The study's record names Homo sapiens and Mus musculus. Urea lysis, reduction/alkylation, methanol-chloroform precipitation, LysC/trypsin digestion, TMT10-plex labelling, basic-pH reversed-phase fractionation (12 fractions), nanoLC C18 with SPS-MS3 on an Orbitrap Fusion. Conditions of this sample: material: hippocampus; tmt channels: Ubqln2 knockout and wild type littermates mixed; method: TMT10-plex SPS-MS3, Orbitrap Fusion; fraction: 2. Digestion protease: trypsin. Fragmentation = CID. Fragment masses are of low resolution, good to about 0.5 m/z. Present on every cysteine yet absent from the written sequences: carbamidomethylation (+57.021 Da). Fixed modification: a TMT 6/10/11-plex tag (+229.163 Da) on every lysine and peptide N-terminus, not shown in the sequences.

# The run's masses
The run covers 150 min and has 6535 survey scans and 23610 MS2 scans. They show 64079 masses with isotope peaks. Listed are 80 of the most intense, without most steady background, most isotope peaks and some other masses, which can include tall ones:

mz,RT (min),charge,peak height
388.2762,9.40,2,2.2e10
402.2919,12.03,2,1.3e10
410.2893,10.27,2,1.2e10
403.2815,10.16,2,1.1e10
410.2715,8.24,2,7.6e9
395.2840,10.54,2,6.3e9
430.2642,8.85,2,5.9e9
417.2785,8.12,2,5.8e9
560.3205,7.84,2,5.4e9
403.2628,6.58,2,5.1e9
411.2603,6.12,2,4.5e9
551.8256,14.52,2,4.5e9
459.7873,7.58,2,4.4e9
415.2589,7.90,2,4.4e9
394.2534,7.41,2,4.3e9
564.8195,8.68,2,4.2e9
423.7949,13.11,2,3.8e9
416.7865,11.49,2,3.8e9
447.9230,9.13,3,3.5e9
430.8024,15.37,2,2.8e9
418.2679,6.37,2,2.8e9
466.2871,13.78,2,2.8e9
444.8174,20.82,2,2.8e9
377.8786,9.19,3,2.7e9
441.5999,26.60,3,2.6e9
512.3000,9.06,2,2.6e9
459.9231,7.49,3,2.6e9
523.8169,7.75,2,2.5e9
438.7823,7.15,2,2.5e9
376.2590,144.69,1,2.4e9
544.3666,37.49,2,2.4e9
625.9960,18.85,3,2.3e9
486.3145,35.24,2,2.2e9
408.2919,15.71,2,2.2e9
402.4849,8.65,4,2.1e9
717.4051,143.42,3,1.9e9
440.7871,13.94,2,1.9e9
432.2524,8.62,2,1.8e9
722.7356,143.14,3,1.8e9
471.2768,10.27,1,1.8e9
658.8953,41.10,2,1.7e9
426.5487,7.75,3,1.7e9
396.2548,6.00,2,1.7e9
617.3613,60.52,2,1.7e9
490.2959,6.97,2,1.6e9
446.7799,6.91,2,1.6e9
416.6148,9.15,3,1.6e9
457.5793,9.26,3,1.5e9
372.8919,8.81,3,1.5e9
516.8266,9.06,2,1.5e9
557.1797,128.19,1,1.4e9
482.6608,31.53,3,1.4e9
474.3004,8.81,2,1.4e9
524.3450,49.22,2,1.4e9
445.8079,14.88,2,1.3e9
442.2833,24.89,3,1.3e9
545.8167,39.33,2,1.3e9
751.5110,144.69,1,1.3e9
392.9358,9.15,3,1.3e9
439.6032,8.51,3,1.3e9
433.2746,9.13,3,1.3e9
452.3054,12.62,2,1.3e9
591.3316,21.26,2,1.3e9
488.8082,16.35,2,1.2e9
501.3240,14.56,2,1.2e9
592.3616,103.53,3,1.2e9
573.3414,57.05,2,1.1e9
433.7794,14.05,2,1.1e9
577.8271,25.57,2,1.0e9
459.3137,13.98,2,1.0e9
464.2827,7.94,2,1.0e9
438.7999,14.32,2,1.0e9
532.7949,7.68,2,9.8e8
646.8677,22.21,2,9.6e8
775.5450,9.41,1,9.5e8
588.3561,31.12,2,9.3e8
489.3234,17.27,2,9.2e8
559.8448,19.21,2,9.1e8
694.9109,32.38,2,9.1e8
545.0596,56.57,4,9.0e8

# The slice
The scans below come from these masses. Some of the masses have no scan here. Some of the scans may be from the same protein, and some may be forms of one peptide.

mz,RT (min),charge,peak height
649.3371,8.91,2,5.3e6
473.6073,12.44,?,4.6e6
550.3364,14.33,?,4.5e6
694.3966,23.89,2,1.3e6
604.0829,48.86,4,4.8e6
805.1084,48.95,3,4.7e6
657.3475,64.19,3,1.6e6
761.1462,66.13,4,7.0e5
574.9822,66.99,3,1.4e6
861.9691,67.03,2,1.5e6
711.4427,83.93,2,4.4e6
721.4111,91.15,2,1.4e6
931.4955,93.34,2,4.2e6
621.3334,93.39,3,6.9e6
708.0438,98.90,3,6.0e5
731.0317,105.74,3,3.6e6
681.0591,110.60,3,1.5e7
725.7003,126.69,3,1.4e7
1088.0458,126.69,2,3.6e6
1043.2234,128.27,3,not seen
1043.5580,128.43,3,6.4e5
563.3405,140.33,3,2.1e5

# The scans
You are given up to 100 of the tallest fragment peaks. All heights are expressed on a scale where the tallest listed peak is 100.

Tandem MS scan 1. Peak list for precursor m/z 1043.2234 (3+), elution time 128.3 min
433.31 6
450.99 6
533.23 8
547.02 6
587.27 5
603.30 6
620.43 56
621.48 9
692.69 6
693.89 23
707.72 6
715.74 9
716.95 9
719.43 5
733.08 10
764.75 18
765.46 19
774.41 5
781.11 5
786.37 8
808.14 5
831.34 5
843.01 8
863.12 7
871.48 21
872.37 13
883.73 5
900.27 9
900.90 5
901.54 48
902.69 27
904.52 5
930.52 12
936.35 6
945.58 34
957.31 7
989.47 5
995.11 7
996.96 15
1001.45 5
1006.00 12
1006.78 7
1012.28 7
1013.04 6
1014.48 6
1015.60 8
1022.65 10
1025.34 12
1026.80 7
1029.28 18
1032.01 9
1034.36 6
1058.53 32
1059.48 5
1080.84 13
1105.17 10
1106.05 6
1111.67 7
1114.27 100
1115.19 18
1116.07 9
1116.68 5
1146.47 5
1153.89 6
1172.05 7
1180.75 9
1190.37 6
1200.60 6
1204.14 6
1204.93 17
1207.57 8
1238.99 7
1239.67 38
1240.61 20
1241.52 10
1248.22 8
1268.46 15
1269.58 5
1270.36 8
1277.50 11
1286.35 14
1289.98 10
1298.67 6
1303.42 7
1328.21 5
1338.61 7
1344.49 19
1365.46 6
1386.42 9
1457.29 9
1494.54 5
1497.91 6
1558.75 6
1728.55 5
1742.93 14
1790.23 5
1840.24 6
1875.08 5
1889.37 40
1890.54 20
Suggested sequence: TPTSVNQTPIETNEFPQLPEGLEK (prob. 0.90)
Assigned peaks: 620.43 -> y9^2; 693.89 -> y10^2; 786.37 -> y5-H2O; 871.48 -> b14^2; 901.54 -> y6; 902.69 -> y6 13C; 930.52 -> y14^2; 1014.48 -> y7; 1058.53 -> b8; 1059.48 -> b8 13C; 1105.17 -> b18-H2O^2; 1114.27 -> b18^2; 1239.67 -> y9; 1240.61 -> y9 13C; 1268.46 -> b10; 1269.58 -> b10 13C

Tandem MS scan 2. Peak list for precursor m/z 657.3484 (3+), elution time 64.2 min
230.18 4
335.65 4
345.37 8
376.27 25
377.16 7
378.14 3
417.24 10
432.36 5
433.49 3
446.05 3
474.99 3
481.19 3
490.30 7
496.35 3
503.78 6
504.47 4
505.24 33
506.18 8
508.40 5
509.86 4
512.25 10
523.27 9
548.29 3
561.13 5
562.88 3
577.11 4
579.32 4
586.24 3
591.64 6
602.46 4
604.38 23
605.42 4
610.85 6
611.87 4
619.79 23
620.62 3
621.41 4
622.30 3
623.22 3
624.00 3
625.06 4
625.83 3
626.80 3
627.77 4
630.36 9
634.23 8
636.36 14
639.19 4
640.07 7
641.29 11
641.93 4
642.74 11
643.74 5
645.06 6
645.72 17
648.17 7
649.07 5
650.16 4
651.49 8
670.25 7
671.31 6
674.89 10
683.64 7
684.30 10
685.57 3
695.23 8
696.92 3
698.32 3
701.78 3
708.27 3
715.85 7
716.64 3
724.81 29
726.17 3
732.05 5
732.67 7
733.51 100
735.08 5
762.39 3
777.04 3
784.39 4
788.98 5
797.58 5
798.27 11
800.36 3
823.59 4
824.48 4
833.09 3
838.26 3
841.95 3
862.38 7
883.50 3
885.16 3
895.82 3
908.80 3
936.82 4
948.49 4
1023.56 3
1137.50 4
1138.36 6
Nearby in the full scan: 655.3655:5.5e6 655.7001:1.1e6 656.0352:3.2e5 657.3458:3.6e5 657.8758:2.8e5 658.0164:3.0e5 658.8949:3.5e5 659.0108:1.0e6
Suggested sequence: YLQVECDTQVEK (prob. 0.99)
Assigned peaks: 376.27 -> y1; 377.16 -> y1 13C; 417.24 -> y5^2; 505.24 -> y2; 512.25 -> b6^2; 604.38 -> y3; 605.42 -> y3 13C; 619.79 -> b8^2 or y8^2; 651.49 -> p-H2O^3; 674.89 -> b9-H2O^2; 684.30 -> b9^2; 733.51 -> b10^2 or b4; 798.27 -> b11^2; 862.38 -> b5; 948.49 -> y6; 1137.50 -> b7

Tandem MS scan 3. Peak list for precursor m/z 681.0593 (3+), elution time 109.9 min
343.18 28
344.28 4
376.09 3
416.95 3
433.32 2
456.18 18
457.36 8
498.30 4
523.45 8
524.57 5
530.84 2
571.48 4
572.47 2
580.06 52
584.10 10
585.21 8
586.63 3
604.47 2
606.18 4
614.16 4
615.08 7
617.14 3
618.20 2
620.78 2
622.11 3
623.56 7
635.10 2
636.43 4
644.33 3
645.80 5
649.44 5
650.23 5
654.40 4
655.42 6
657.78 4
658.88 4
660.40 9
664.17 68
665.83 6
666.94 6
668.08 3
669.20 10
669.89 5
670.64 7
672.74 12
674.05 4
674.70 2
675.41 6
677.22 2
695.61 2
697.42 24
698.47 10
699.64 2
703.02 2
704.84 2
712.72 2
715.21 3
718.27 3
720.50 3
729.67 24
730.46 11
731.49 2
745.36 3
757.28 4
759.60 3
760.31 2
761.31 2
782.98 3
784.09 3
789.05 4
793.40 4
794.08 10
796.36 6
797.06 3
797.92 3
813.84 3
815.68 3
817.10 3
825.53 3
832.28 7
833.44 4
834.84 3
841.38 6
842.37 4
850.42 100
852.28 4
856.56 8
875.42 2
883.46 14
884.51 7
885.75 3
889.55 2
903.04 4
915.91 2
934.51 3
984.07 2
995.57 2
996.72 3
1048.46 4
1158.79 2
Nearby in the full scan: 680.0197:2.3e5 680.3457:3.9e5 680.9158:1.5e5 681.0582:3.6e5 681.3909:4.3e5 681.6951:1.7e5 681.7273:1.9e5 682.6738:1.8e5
Suggested sequence: SSAAALSNNLSVLQLPAR (prob. 0.99)
Assigned peaks: 343.18 -> y3; 456.18 -> y4; 523.45 -> b9^2; 580.06 -> b10^2; 584.10 -> y5; 664.17 -> b12-H2O^2; 672.74 -> b12^2; 697.42 -> y6; 698.47 -> y6 13C; 729.67 -> b13^2; 796.36 -> y7; 850.42 -> b15^2; 883.46 -> y8; 884.51 -> y8 13C

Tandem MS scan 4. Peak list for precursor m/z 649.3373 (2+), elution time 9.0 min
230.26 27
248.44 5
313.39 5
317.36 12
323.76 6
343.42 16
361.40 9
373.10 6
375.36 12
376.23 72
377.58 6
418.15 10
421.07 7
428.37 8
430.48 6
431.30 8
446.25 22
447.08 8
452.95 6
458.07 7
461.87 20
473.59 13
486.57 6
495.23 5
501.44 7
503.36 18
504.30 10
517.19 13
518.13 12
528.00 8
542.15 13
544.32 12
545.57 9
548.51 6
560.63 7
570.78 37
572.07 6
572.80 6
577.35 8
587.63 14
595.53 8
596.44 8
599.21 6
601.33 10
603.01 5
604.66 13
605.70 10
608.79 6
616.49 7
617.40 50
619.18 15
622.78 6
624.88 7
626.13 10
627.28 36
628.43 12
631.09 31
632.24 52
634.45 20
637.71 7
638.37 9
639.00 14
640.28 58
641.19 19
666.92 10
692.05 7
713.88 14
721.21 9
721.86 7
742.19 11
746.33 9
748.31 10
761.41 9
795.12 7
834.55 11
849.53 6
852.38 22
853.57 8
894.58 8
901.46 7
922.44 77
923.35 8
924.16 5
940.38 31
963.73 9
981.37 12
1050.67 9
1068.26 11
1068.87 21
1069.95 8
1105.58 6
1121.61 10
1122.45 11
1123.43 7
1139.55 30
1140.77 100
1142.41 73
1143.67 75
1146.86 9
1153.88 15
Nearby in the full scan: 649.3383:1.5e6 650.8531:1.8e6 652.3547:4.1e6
Suggested sequence: SEMCGQK (prob. 0.90)
Assigned peaks: 317.36 -> b1; 361.40 -> y4^2; 376.23 -> y1; 418.15 -> a2; 428.37 -> b2-H2O; 446.25 -> b2; 447.08 -> b2 13C; 544.32 -> y3-NH3; 577.35 -> b3; 640.28 -> p-H2O^2; 721.21 -> y4; 852.38 -> y5; 853.57 -> y5 13C; 922.44 -> b6; 923.35 -> b6 13C; 981.37 -> y6

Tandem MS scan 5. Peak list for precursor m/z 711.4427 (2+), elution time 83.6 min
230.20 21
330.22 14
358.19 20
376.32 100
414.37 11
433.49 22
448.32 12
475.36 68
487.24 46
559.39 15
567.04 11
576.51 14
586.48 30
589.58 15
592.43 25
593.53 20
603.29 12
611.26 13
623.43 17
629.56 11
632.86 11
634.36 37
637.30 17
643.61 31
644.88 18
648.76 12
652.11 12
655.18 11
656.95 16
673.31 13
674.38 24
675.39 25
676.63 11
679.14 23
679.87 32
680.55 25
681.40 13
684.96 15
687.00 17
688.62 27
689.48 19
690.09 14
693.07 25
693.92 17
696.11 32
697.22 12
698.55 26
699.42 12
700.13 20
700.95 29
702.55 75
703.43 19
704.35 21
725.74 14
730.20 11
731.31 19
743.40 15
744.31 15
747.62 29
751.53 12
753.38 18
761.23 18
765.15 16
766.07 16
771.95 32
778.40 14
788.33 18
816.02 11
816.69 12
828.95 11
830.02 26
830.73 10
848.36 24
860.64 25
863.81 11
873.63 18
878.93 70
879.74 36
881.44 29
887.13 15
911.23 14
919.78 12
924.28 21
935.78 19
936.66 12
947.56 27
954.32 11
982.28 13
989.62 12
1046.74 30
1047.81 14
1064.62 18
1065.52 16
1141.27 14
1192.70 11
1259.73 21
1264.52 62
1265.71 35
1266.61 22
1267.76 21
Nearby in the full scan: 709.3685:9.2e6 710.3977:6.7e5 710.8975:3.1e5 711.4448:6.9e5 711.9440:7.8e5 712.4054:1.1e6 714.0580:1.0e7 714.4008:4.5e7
Suggested sequence: QEFLTVVK (prob. 0.99)
Assigned peaks: 330.22 -> a1; 358.19 -> b1; 376.32 -> y1; 475.36 -> y2; 487.24 -> b2; 634.36 -> b3; 675.39 -> y4; 702.55 -> p-H2O^2; 947.56 -> b6; 1046.74 -> b7; 1047.81 -> b7 13C; 1064.62 -> y7

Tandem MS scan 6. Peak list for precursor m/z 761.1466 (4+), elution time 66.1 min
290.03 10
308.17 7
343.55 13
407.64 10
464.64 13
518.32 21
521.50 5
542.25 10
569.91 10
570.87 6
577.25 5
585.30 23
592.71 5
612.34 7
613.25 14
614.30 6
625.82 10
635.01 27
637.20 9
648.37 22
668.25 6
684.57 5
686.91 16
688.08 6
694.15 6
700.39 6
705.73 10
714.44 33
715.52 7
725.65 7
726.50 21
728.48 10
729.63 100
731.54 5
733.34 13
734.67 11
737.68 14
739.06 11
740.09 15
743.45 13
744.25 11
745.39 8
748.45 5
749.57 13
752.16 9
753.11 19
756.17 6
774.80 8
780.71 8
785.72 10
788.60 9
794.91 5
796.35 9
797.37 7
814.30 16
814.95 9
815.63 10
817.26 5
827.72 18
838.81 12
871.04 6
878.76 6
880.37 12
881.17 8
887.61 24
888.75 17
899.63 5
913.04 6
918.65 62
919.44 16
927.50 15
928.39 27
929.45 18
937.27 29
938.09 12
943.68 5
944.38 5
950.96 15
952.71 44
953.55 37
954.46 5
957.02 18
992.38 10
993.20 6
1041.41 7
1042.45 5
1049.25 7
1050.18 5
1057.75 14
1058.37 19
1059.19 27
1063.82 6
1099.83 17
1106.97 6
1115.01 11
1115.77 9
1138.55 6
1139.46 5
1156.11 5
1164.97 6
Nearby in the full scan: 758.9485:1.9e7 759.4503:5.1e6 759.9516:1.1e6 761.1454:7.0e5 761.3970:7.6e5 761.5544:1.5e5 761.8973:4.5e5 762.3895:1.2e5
Suggested sequence: GSSGPAQINQVVSHPSQPLTITAHDDR (prob. 0.99)
Assigned peaks: 290.03 -> y2; 518.32 -> b4; 542.25 -> y4; 569.91 -> y10^2; 613.25 -> y5; 614.30 -> y5 13C; 714.44 -> y6; 715.52 -> y6 13C; 796.35 -> b14^2 or b7-H2O; 814.30 -> b7; 887.61 -> y16^2; 927.50 -> b8; 928.39 -> y8; 929.45 -> y8 13C; 937.27 -> y17^2; 952.71 -> b17^2; 1057.75 -> b19^2; 1115.01 -> y20^2; 1138.55 -> y10; 1139.46 -> y10 13C

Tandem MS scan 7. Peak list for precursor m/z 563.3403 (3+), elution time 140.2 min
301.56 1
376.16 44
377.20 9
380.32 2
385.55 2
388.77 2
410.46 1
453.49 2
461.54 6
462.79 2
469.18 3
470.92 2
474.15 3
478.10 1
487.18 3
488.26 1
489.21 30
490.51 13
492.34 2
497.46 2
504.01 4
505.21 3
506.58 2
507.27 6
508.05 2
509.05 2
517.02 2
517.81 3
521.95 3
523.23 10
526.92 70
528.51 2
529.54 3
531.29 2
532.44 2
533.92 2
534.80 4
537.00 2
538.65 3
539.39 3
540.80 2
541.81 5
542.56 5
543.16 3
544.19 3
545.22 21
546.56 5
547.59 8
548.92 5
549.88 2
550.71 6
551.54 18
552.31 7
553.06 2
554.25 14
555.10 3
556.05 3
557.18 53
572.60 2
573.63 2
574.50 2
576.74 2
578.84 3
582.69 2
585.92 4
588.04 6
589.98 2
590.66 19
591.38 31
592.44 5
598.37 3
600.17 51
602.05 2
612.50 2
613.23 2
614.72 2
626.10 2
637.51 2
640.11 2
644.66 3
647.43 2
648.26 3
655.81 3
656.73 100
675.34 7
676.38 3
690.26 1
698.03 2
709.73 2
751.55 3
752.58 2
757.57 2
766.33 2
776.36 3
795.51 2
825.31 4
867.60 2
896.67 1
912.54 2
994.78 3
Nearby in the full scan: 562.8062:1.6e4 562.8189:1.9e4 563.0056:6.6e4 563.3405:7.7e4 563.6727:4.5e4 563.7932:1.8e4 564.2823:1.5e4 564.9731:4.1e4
Suggested sequence: LPPTLCTWLK selected as M+1 (prob. 0.70); else other (prob. 0.30)
Assigned peaks: 376.16 -> y1; 377.20 -> y1 13C; 489.21 -> y2; 557.18 -> p-H2O^3; 590.66 -> b8-H2O^2; 600.17 -> b8^2; 656.73 -> b9^2; 675.34 -> y3; 676.38 -> y3 13C; 751.55 -> b5; 776.36 -> y4

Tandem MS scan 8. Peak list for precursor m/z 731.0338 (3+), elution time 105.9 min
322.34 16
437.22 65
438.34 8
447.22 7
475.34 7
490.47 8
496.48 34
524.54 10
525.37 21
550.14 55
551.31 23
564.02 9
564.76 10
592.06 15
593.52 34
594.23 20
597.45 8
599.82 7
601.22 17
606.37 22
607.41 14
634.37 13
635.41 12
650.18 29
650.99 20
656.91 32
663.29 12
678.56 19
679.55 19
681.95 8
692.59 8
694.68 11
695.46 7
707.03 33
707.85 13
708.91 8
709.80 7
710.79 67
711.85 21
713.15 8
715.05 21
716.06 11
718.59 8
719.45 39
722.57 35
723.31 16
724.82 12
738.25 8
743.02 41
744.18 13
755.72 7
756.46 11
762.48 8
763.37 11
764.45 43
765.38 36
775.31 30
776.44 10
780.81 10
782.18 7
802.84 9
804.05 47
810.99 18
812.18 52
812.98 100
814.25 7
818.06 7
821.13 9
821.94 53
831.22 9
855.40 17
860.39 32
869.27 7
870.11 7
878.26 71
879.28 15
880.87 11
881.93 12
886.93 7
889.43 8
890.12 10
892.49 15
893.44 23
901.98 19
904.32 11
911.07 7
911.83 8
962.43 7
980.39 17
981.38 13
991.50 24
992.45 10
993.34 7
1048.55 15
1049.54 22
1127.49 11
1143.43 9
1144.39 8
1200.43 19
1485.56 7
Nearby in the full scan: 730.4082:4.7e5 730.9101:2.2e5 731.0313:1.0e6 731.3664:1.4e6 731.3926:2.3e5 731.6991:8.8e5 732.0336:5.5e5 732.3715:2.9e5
Suggested sequence: QYLEEVGYTDTILDM(+15.99)R (prob. 0.99)
Assigned peaks: 322.34 -> y2; 437.22 -> y3; 438.34 -> y3 13C; 496.48 -> b6^2; 550.14 -> y4; 551.31 -> y4 13C; 597.45 -> b8-H2O^2; 601.22 -> y10^2; 606.37 -> b8^2 or a3; 634.37 -> b3; 650.18 -> y11^2; 656.91 -> b9^2; 663.29 -> y5; 715.05 -> y12^2; 763.37 -> b4; 764.45 -> y6; 878.26 -> b13^2; 892.49 -> b5; 962.43 -> y8-H2O; 980.39 -> y8; 981.38 -> y8 13C; 991.50 -> b6; 992.45 -> b6 13C; 1048.55 -> b7; 1143.43 -> y9; 1144.39 -> y9 13C; 1200.43 -> y10

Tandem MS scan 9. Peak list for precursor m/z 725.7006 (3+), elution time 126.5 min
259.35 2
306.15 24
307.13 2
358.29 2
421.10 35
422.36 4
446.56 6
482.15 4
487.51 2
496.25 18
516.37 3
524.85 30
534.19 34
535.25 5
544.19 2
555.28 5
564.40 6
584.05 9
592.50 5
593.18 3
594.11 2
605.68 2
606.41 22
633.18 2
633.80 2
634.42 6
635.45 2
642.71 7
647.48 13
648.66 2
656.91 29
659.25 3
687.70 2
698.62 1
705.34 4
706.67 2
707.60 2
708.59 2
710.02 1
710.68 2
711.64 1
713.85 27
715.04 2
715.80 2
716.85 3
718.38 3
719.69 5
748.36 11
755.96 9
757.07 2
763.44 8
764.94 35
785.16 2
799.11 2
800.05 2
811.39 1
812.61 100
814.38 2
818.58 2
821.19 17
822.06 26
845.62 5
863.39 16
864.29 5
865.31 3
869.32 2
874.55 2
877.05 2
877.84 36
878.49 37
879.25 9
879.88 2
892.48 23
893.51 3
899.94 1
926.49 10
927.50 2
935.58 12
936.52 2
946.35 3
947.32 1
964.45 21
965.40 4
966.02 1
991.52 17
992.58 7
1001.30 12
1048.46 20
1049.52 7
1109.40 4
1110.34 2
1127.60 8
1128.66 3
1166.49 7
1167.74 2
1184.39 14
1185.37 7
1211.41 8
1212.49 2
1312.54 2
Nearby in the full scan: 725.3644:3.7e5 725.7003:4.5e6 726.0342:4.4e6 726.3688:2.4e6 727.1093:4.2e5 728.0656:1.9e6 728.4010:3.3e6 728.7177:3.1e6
Compared with scan 8, the neutral mass is about 16.00 Da lighter. The peaks in common include scan 8's b3, b4, b5, b6, b6^2, b7, b9^2 and b13^2. Moved by the same mass: that scan's y2 to 306.15, y3 to 421.10, y4 to 534.19, y6 to 748.36, y8 to 964.45.
Suggested sequence: QYLEEVGYTDTILDMR (prob. 0.99)
Assigned peaks: 306.15 -> y2; 421.10 -> y3; 496.25 -> b6^2; 524.85 -> b7^2; 534.19 -> y4; 535.25 -> y4 13C; 555.28 -> y9-H2O^2; 564.40 -> y9^2; 606.41 -> b8^2 or a3; 634.42 -> b3; 635.45 -> b3 13C; 656.91 -> b9^2; 705.34 -> b10-H2O^2; 748.36 -> y6; 755.96 -> b11-H2O^2; 763.44 -> b4; 764.94 -> b11^2; 812.61 -> b12-H2O^2; 821.19 -> b12^2; 863.39 -> y7; 864.29 -> y7 13C; 877.84 -> b13^2; 892.48 -> b5; 893.51 -> b5 13C; 926.49 -> b14-H2O^2; 935.58 -> b14^2; 964.45 -> y8; 965.40 -> y8 13C; 991.52 -> b6; 992.58 -> b6 13C; 1001.30 -> b15^2; 1048.46 -> b7; 1049.52 -> b7 13C; 1127.60 -> y9; 1128.66 -> y9 13C; 1166.49 -> y10-H2O; 1184.39 -> y10; 1185.37 -> y10 13C

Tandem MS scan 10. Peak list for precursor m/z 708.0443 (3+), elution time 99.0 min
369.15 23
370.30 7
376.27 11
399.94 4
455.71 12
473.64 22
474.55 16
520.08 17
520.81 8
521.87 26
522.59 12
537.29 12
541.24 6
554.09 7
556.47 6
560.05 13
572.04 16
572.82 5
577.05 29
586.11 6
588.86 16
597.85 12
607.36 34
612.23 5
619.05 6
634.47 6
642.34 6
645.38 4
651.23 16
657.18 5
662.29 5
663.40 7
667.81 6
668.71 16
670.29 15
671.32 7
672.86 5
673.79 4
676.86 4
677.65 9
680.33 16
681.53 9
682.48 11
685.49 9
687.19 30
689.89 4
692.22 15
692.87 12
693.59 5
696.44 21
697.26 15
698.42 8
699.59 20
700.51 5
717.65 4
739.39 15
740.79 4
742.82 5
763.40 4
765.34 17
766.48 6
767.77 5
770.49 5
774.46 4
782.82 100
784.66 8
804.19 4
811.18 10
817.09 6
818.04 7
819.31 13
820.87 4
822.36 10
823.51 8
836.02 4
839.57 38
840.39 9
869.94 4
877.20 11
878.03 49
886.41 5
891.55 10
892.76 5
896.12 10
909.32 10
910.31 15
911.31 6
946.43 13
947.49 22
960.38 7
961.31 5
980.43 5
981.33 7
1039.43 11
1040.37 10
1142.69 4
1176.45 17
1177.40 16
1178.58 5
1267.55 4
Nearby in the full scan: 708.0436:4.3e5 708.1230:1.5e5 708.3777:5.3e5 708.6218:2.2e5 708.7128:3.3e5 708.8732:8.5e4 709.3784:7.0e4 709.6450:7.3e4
Suggested sequence: AAAIGWM(+15.99)PVASGPMPAPPR (prob. 0.90)
Assigned peaks: 369.15 -> y3; 370.30 -> y3 13C; 455.71 -> y9^2; 537.29 -> y5; 556.47 -> b4; 572.04 -> b9^2; 588.86 -> y12^2; 607.36 -> b10^2; 651.23 -> y6-NH3 or b11^2; 662.29 -> y13^2; 765.34 -> y7; 766.48 -> y7 13C; 822.36 -> y8; 909.32 -> y9; 946.43 -> b7; 980.43 -> y10; 1142.69 -> b9; 1176.45 -> y12

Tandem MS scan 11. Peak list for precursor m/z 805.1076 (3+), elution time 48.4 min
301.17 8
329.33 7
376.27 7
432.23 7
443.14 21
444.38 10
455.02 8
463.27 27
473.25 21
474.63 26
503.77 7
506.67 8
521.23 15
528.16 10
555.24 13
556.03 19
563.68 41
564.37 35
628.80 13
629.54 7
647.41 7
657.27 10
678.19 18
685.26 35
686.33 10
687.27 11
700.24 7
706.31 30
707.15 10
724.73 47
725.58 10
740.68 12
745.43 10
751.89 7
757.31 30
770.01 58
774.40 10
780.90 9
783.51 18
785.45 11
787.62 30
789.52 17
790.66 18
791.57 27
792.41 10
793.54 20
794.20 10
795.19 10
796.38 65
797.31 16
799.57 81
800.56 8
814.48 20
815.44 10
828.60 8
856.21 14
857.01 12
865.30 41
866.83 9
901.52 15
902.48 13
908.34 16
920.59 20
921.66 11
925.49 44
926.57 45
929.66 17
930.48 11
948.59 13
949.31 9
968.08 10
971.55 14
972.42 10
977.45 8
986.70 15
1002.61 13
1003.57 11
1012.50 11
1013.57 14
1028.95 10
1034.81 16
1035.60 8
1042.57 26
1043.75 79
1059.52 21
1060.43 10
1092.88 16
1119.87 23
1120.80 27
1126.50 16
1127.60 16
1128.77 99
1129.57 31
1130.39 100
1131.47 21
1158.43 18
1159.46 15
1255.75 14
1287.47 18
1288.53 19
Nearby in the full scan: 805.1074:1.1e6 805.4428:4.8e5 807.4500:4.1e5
Suggested sequence: VNLEESTGVENSPAGARPK (prob. 0.99)
Assigned peaks: 301.17 -> a1; 329.33 -> b1; 376.27 -> y1; 443.14 -> b2; 473.25 -> y2; 506.67 -> y8^2; 563.68 -> y9^2; 629.54 -> y3; 685.26 -> b4; 686.33 -> b4 13C; 700.24 -> y4; 706.31 -> y12^2; 757.31 -> y5; 793.54 -> b13^2; 796.38 -> b5-H2O; 797.31 -> b5-H2O 13C; 814.48 -> b5; 815.44 -> b5 13C; 865.30 -> y15^2; 901.52 -> b6; 925.49 -> y7; 929.66 -> y16^2; 1012.50 -> y8; 1059.52 -> b8; 1060.43 -> b8 13C; 1126.50 -> y9; 1158.43 -> b9; 1159.46 -> b9 13C; 1255.75 -> y10; 1287.47 -> b10

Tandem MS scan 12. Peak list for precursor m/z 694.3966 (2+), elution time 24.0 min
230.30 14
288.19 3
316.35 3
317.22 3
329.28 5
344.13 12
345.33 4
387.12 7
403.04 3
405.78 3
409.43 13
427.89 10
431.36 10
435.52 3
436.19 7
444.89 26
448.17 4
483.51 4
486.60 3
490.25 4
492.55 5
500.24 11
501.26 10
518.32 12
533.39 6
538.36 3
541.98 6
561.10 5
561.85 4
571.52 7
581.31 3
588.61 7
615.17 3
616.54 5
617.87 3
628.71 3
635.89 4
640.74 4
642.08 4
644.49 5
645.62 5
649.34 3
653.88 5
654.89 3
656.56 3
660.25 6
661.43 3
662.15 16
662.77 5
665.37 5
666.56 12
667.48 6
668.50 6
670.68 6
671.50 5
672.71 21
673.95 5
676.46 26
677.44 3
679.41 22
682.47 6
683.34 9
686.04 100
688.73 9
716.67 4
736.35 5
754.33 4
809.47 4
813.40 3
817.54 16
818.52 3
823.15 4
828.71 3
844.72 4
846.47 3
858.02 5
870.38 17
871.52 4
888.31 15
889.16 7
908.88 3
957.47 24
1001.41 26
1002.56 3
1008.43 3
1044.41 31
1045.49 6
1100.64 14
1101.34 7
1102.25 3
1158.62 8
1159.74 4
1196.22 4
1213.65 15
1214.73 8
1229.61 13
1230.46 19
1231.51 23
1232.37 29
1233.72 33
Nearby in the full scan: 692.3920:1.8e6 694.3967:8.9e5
Suggested sequence: NSSGNQALVLR (prob. 0.99)
Assigned peaks: 288.19 -> y2; 344.13 -> b1; 387.12 -> y3; 431.36 -> b2; 490.25 -> a3; 500.24 -> y4 or b3-H2O; 518.32 -> b3; 813.40 -> y7; 817.54 -> b6; 818.52 -> b6 13C; 870.38 -> y8 or b7-H2O; 888.31 -> b7; 889.16 -> b7 13C; 957.47 -> y9; 1001.41 -> b8; 1002.56 -> b8 13C; 1044.41 -> y10; 1045.49 -> y10 13C; 1100.64 -> b9; 1213.65 -> b10; 1214.73 -> b10 13C

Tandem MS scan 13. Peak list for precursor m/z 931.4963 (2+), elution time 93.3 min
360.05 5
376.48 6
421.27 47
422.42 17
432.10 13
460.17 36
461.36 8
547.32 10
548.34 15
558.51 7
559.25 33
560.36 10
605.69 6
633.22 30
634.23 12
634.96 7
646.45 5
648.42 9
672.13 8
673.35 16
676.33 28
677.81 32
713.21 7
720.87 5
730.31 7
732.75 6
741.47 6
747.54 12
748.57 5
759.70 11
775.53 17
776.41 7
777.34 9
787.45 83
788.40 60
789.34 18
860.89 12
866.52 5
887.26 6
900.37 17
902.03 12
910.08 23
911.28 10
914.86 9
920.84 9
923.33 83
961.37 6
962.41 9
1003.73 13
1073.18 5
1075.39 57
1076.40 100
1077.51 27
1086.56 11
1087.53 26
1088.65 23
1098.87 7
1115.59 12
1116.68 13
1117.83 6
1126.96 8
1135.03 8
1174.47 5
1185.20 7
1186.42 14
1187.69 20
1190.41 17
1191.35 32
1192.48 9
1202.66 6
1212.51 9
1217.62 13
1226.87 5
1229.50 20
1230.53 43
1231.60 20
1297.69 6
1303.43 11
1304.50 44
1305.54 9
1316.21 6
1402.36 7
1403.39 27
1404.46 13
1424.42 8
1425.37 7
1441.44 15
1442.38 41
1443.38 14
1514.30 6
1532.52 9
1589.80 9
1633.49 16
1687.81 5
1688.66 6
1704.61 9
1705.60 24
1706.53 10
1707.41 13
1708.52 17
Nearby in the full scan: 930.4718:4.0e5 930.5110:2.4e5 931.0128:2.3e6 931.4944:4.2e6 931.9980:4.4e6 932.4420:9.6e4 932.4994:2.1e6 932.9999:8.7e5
Suggested sequence: TEVIDNTLNPDFVR (prob. 0.99)
Assigned peaks: 421.27 -> y3; 422.42 -> y3 13C; 432.10 -> a2; 460.17 -> b2; 461.36 -> b2 13C; 559.25 -> b3; 560.36 -> b3 13C; 633.22 -> y5; 634.23 -> y5 13C; 730.31 -> y6-NH3; 747.54 -> y6; 748.57 -> y6 13C; 787.45 -> b5; 923.33 -> p-NH3^2; 961.37 -> y8; 1075.39 -> y9; 1115.59 -> b8; 1190.41 -> y10; 1212.51 -> b9-NH3; 1229.50 -> b9; 1303.43 -> y11; 1687.81 -> b13; 1688.66 -> b13 13C

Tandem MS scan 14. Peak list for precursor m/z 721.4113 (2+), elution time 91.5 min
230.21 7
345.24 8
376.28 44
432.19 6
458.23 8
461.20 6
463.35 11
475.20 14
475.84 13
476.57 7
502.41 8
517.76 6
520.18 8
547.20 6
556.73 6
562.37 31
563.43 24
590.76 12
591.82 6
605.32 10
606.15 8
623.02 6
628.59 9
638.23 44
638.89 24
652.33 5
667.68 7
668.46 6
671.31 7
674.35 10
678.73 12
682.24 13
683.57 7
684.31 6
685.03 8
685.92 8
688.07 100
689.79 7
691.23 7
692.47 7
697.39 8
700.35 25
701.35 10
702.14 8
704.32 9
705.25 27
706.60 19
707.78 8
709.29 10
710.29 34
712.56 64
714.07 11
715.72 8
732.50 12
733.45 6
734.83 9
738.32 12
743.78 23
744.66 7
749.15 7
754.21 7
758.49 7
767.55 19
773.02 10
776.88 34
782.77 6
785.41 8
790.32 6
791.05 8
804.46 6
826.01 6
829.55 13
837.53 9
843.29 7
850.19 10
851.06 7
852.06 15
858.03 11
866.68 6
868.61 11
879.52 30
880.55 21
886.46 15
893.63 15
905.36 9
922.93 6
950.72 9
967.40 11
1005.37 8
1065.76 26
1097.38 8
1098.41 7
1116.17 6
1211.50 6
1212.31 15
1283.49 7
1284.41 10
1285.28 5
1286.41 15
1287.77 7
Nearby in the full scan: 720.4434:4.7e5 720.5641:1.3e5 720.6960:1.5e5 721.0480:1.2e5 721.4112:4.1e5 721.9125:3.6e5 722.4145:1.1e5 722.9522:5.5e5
Suggested sequence: DSMFGISVK (prob. 0.99)
Assigned peaks: 345.24 -> b1; 376.28 -> y1; 432.19 -> b2; 458.23 -> y2-NH3; 475.20 -> y2; 562.37 -> y3; 692.47 -> b4-H2O; 710.29 -> b4; 712.56 -> p-H2O^2; 732.50 -> y5; 733.45 -> y5 13C; 767.55 -> b5; 879.52 -> y6; 967.40 -> b7

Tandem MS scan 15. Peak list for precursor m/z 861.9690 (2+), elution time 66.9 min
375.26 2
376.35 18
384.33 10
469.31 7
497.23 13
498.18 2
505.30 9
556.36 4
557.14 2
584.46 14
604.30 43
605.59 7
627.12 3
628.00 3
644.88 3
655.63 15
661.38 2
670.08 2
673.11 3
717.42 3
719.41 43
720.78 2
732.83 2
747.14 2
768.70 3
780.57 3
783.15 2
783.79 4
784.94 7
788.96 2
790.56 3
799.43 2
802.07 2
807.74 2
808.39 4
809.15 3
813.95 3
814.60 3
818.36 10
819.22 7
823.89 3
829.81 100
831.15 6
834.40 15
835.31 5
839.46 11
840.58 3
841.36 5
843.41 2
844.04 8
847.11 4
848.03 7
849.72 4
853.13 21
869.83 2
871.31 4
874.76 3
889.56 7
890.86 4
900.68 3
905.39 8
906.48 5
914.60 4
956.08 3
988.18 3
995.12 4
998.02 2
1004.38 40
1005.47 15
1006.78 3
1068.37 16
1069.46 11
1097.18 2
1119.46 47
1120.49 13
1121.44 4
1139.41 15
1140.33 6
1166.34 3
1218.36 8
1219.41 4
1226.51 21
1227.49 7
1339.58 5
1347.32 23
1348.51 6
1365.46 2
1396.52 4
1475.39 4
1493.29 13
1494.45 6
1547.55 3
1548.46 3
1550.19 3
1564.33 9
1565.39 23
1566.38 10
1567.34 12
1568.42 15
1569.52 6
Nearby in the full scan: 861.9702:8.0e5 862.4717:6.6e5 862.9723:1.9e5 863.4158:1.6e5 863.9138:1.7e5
Suggested sequence: PGLSAYADDVEK (prob. 0.99)
Assigned peaks: 376.35 -> y1; 384.33 -> b2; 469.31 -> a3; 497.23 -> b3; 498.18 -> b3 13C; 505.30 -> y2; 556.36 -> a4; 584.46 -> b4; 604.30 -> y3; 719.41 -> y4; 818.36 -> b6; 834.40 -> y5; 835.31 -> y5 13C; 853.13 -> p-H2O^2; 871.31 -> b7-H2O; 889.56 -> b7; 905.39 -> y6; 906.48 -> y6 13C; 1004.38 -> b8; 1005.47 -> b8 13C; 1068.37 -> y7; 1069.46 -> y7 13C; 1119.46 -> b9; 1120.49 -> b9 13C; 1139.41 -> y8; 1140.33 -> y8 13C; 1226.51 -> y9; 1227.49 -> y9 13C; 1339.58 -> y10; 1396.52 -> y11

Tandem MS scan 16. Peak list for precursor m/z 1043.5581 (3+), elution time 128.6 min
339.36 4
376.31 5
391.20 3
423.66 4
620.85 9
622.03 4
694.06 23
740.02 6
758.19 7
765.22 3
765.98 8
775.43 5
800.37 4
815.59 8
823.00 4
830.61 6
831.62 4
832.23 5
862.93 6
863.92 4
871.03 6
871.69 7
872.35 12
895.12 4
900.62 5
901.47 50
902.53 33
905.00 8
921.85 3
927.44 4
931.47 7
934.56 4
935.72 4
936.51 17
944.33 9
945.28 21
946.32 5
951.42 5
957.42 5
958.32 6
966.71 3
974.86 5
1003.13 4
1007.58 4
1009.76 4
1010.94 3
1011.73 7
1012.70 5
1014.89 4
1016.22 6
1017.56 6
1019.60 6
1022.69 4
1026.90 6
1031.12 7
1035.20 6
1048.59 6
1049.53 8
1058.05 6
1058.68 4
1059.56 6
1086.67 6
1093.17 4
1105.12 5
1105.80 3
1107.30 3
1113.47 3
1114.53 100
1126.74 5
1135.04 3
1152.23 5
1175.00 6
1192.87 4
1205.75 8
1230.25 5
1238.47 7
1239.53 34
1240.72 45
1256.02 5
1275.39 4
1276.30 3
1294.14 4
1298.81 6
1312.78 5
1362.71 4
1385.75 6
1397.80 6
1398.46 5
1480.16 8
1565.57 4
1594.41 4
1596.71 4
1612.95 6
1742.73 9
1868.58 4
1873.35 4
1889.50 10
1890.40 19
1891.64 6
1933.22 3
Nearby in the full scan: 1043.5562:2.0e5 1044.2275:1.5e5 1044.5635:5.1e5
Relative to scan 1, the neutral mass is about 1.00 Da heavier. Shared peaks include that scan's b18^2, y6, y9, y9^2 and y10^2.
Suggested sequence: TPTSVN(+0.98)QTPIETNEFPQLPEGLEK (prob. 0.50); else TPTSVNQTPIETN(+0.98)EFPQLPEGLEK (prob. 0.15); else TPTSVNQTPIETNEFPQ(+0.98)LPEGLEK (prob. 0.05); else other (prob. 0.30)
The doubt is over which residue is modified.
Assigned peaks (first sequence): 376.31 -> y1; 620.85 -> y9^2; 694.06 -> y10^2; 815.59 -> y12^2; 872.35 -> b14^2; 901.47 -> y6; 902.53 -> y6 13C; 936.51 -> b15-H2O^2; 945.28 -> b15^2; 958.32 -> b7; 1058.05 -> b17^2; 1059.56 -> b8; 1114.53 -> b18^2; 1239.53 -> y9; 1256.02 -> b21^2; 1742.73 -> b14

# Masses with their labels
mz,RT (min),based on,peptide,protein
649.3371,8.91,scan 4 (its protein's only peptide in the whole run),SEMCGQK,Nprl3 (rests on one peptide)
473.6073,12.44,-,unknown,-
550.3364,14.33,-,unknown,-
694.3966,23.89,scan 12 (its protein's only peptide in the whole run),NSSGNQALVLR,Nphp4 (rests on one peptide)
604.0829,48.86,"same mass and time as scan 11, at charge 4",VNLEESTGVENSPAGARPK,Scfd1
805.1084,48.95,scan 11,VNLEESTGVENSPAGARPK,Scfd1
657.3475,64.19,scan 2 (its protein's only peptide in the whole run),YLQVECDTQVEK,Cog4 (rests on one peptide)
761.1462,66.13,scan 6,GSSGPAQINQVVSHPSQPLTITAHDDR,Strn4
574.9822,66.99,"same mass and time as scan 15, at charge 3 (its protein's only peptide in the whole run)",PGLSAYADDVEK,Entpd6 (rests on one peptide)
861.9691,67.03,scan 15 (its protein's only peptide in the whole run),PGLSAYADDVEK,Entpd6 (rests on one peptide)
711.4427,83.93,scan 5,QEFLTVVK,Bltp1
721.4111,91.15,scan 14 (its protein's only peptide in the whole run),DSMFGISVK,Itga6 (rests on one peptide)
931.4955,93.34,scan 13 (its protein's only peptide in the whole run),TEVIDNTLNPDFVR,Cpne5 (or a close relative) (rests on one peptide)
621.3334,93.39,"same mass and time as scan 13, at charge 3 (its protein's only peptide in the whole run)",TEVIDNTLNPDFVR,Cpne5 (or a close relative) (rests on one peptide)
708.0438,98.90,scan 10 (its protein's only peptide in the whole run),AAAIGWM(+15.99)PVASGPMPAPPR,Kcnd2 (rests on one peptide)
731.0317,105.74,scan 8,QYLEEVGYTDTILDM(+15.99)R,Strn4
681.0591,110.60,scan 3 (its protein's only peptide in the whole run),SSAAALSNNLSVLQLPAR,Wdr54 (rests on one peptide)
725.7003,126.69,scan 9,QYLEEVGYTDTILDMR,Strn4
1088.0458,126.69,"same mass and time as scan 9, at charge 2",QYLEEVGYTDTILDMR,Strn4
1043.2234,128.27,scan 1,TPTSVNQTPIETNEFPQLPEGLEK,Bltp1
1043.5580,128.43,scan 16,TPTSVN(+0.98)QTPIETNEFPQLPEGLEK (uncertain),"Bltp1, if the peptide is right"
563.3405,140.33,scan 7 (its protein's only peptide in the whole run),LPPTLCTWLK selected as M+1 (uncertain),"Rab3gap2, if the peptide is right (rests on one peptide)"

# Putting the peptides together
- Scans 1 and 5: 2 peptides of Bridge-like lipid transfer protein family member 1 (Bltp1, A2AAE1). These scans cover residues 2861-2868 and 2950-2973 of its 5005 residues. Scan 16 may belong here too.
- Scans 6, 8 and 9: 2 peptides of Striatin-4 (Strn4, P58404). These scans cover residues 180-195 and 640-666 of its 760 residues.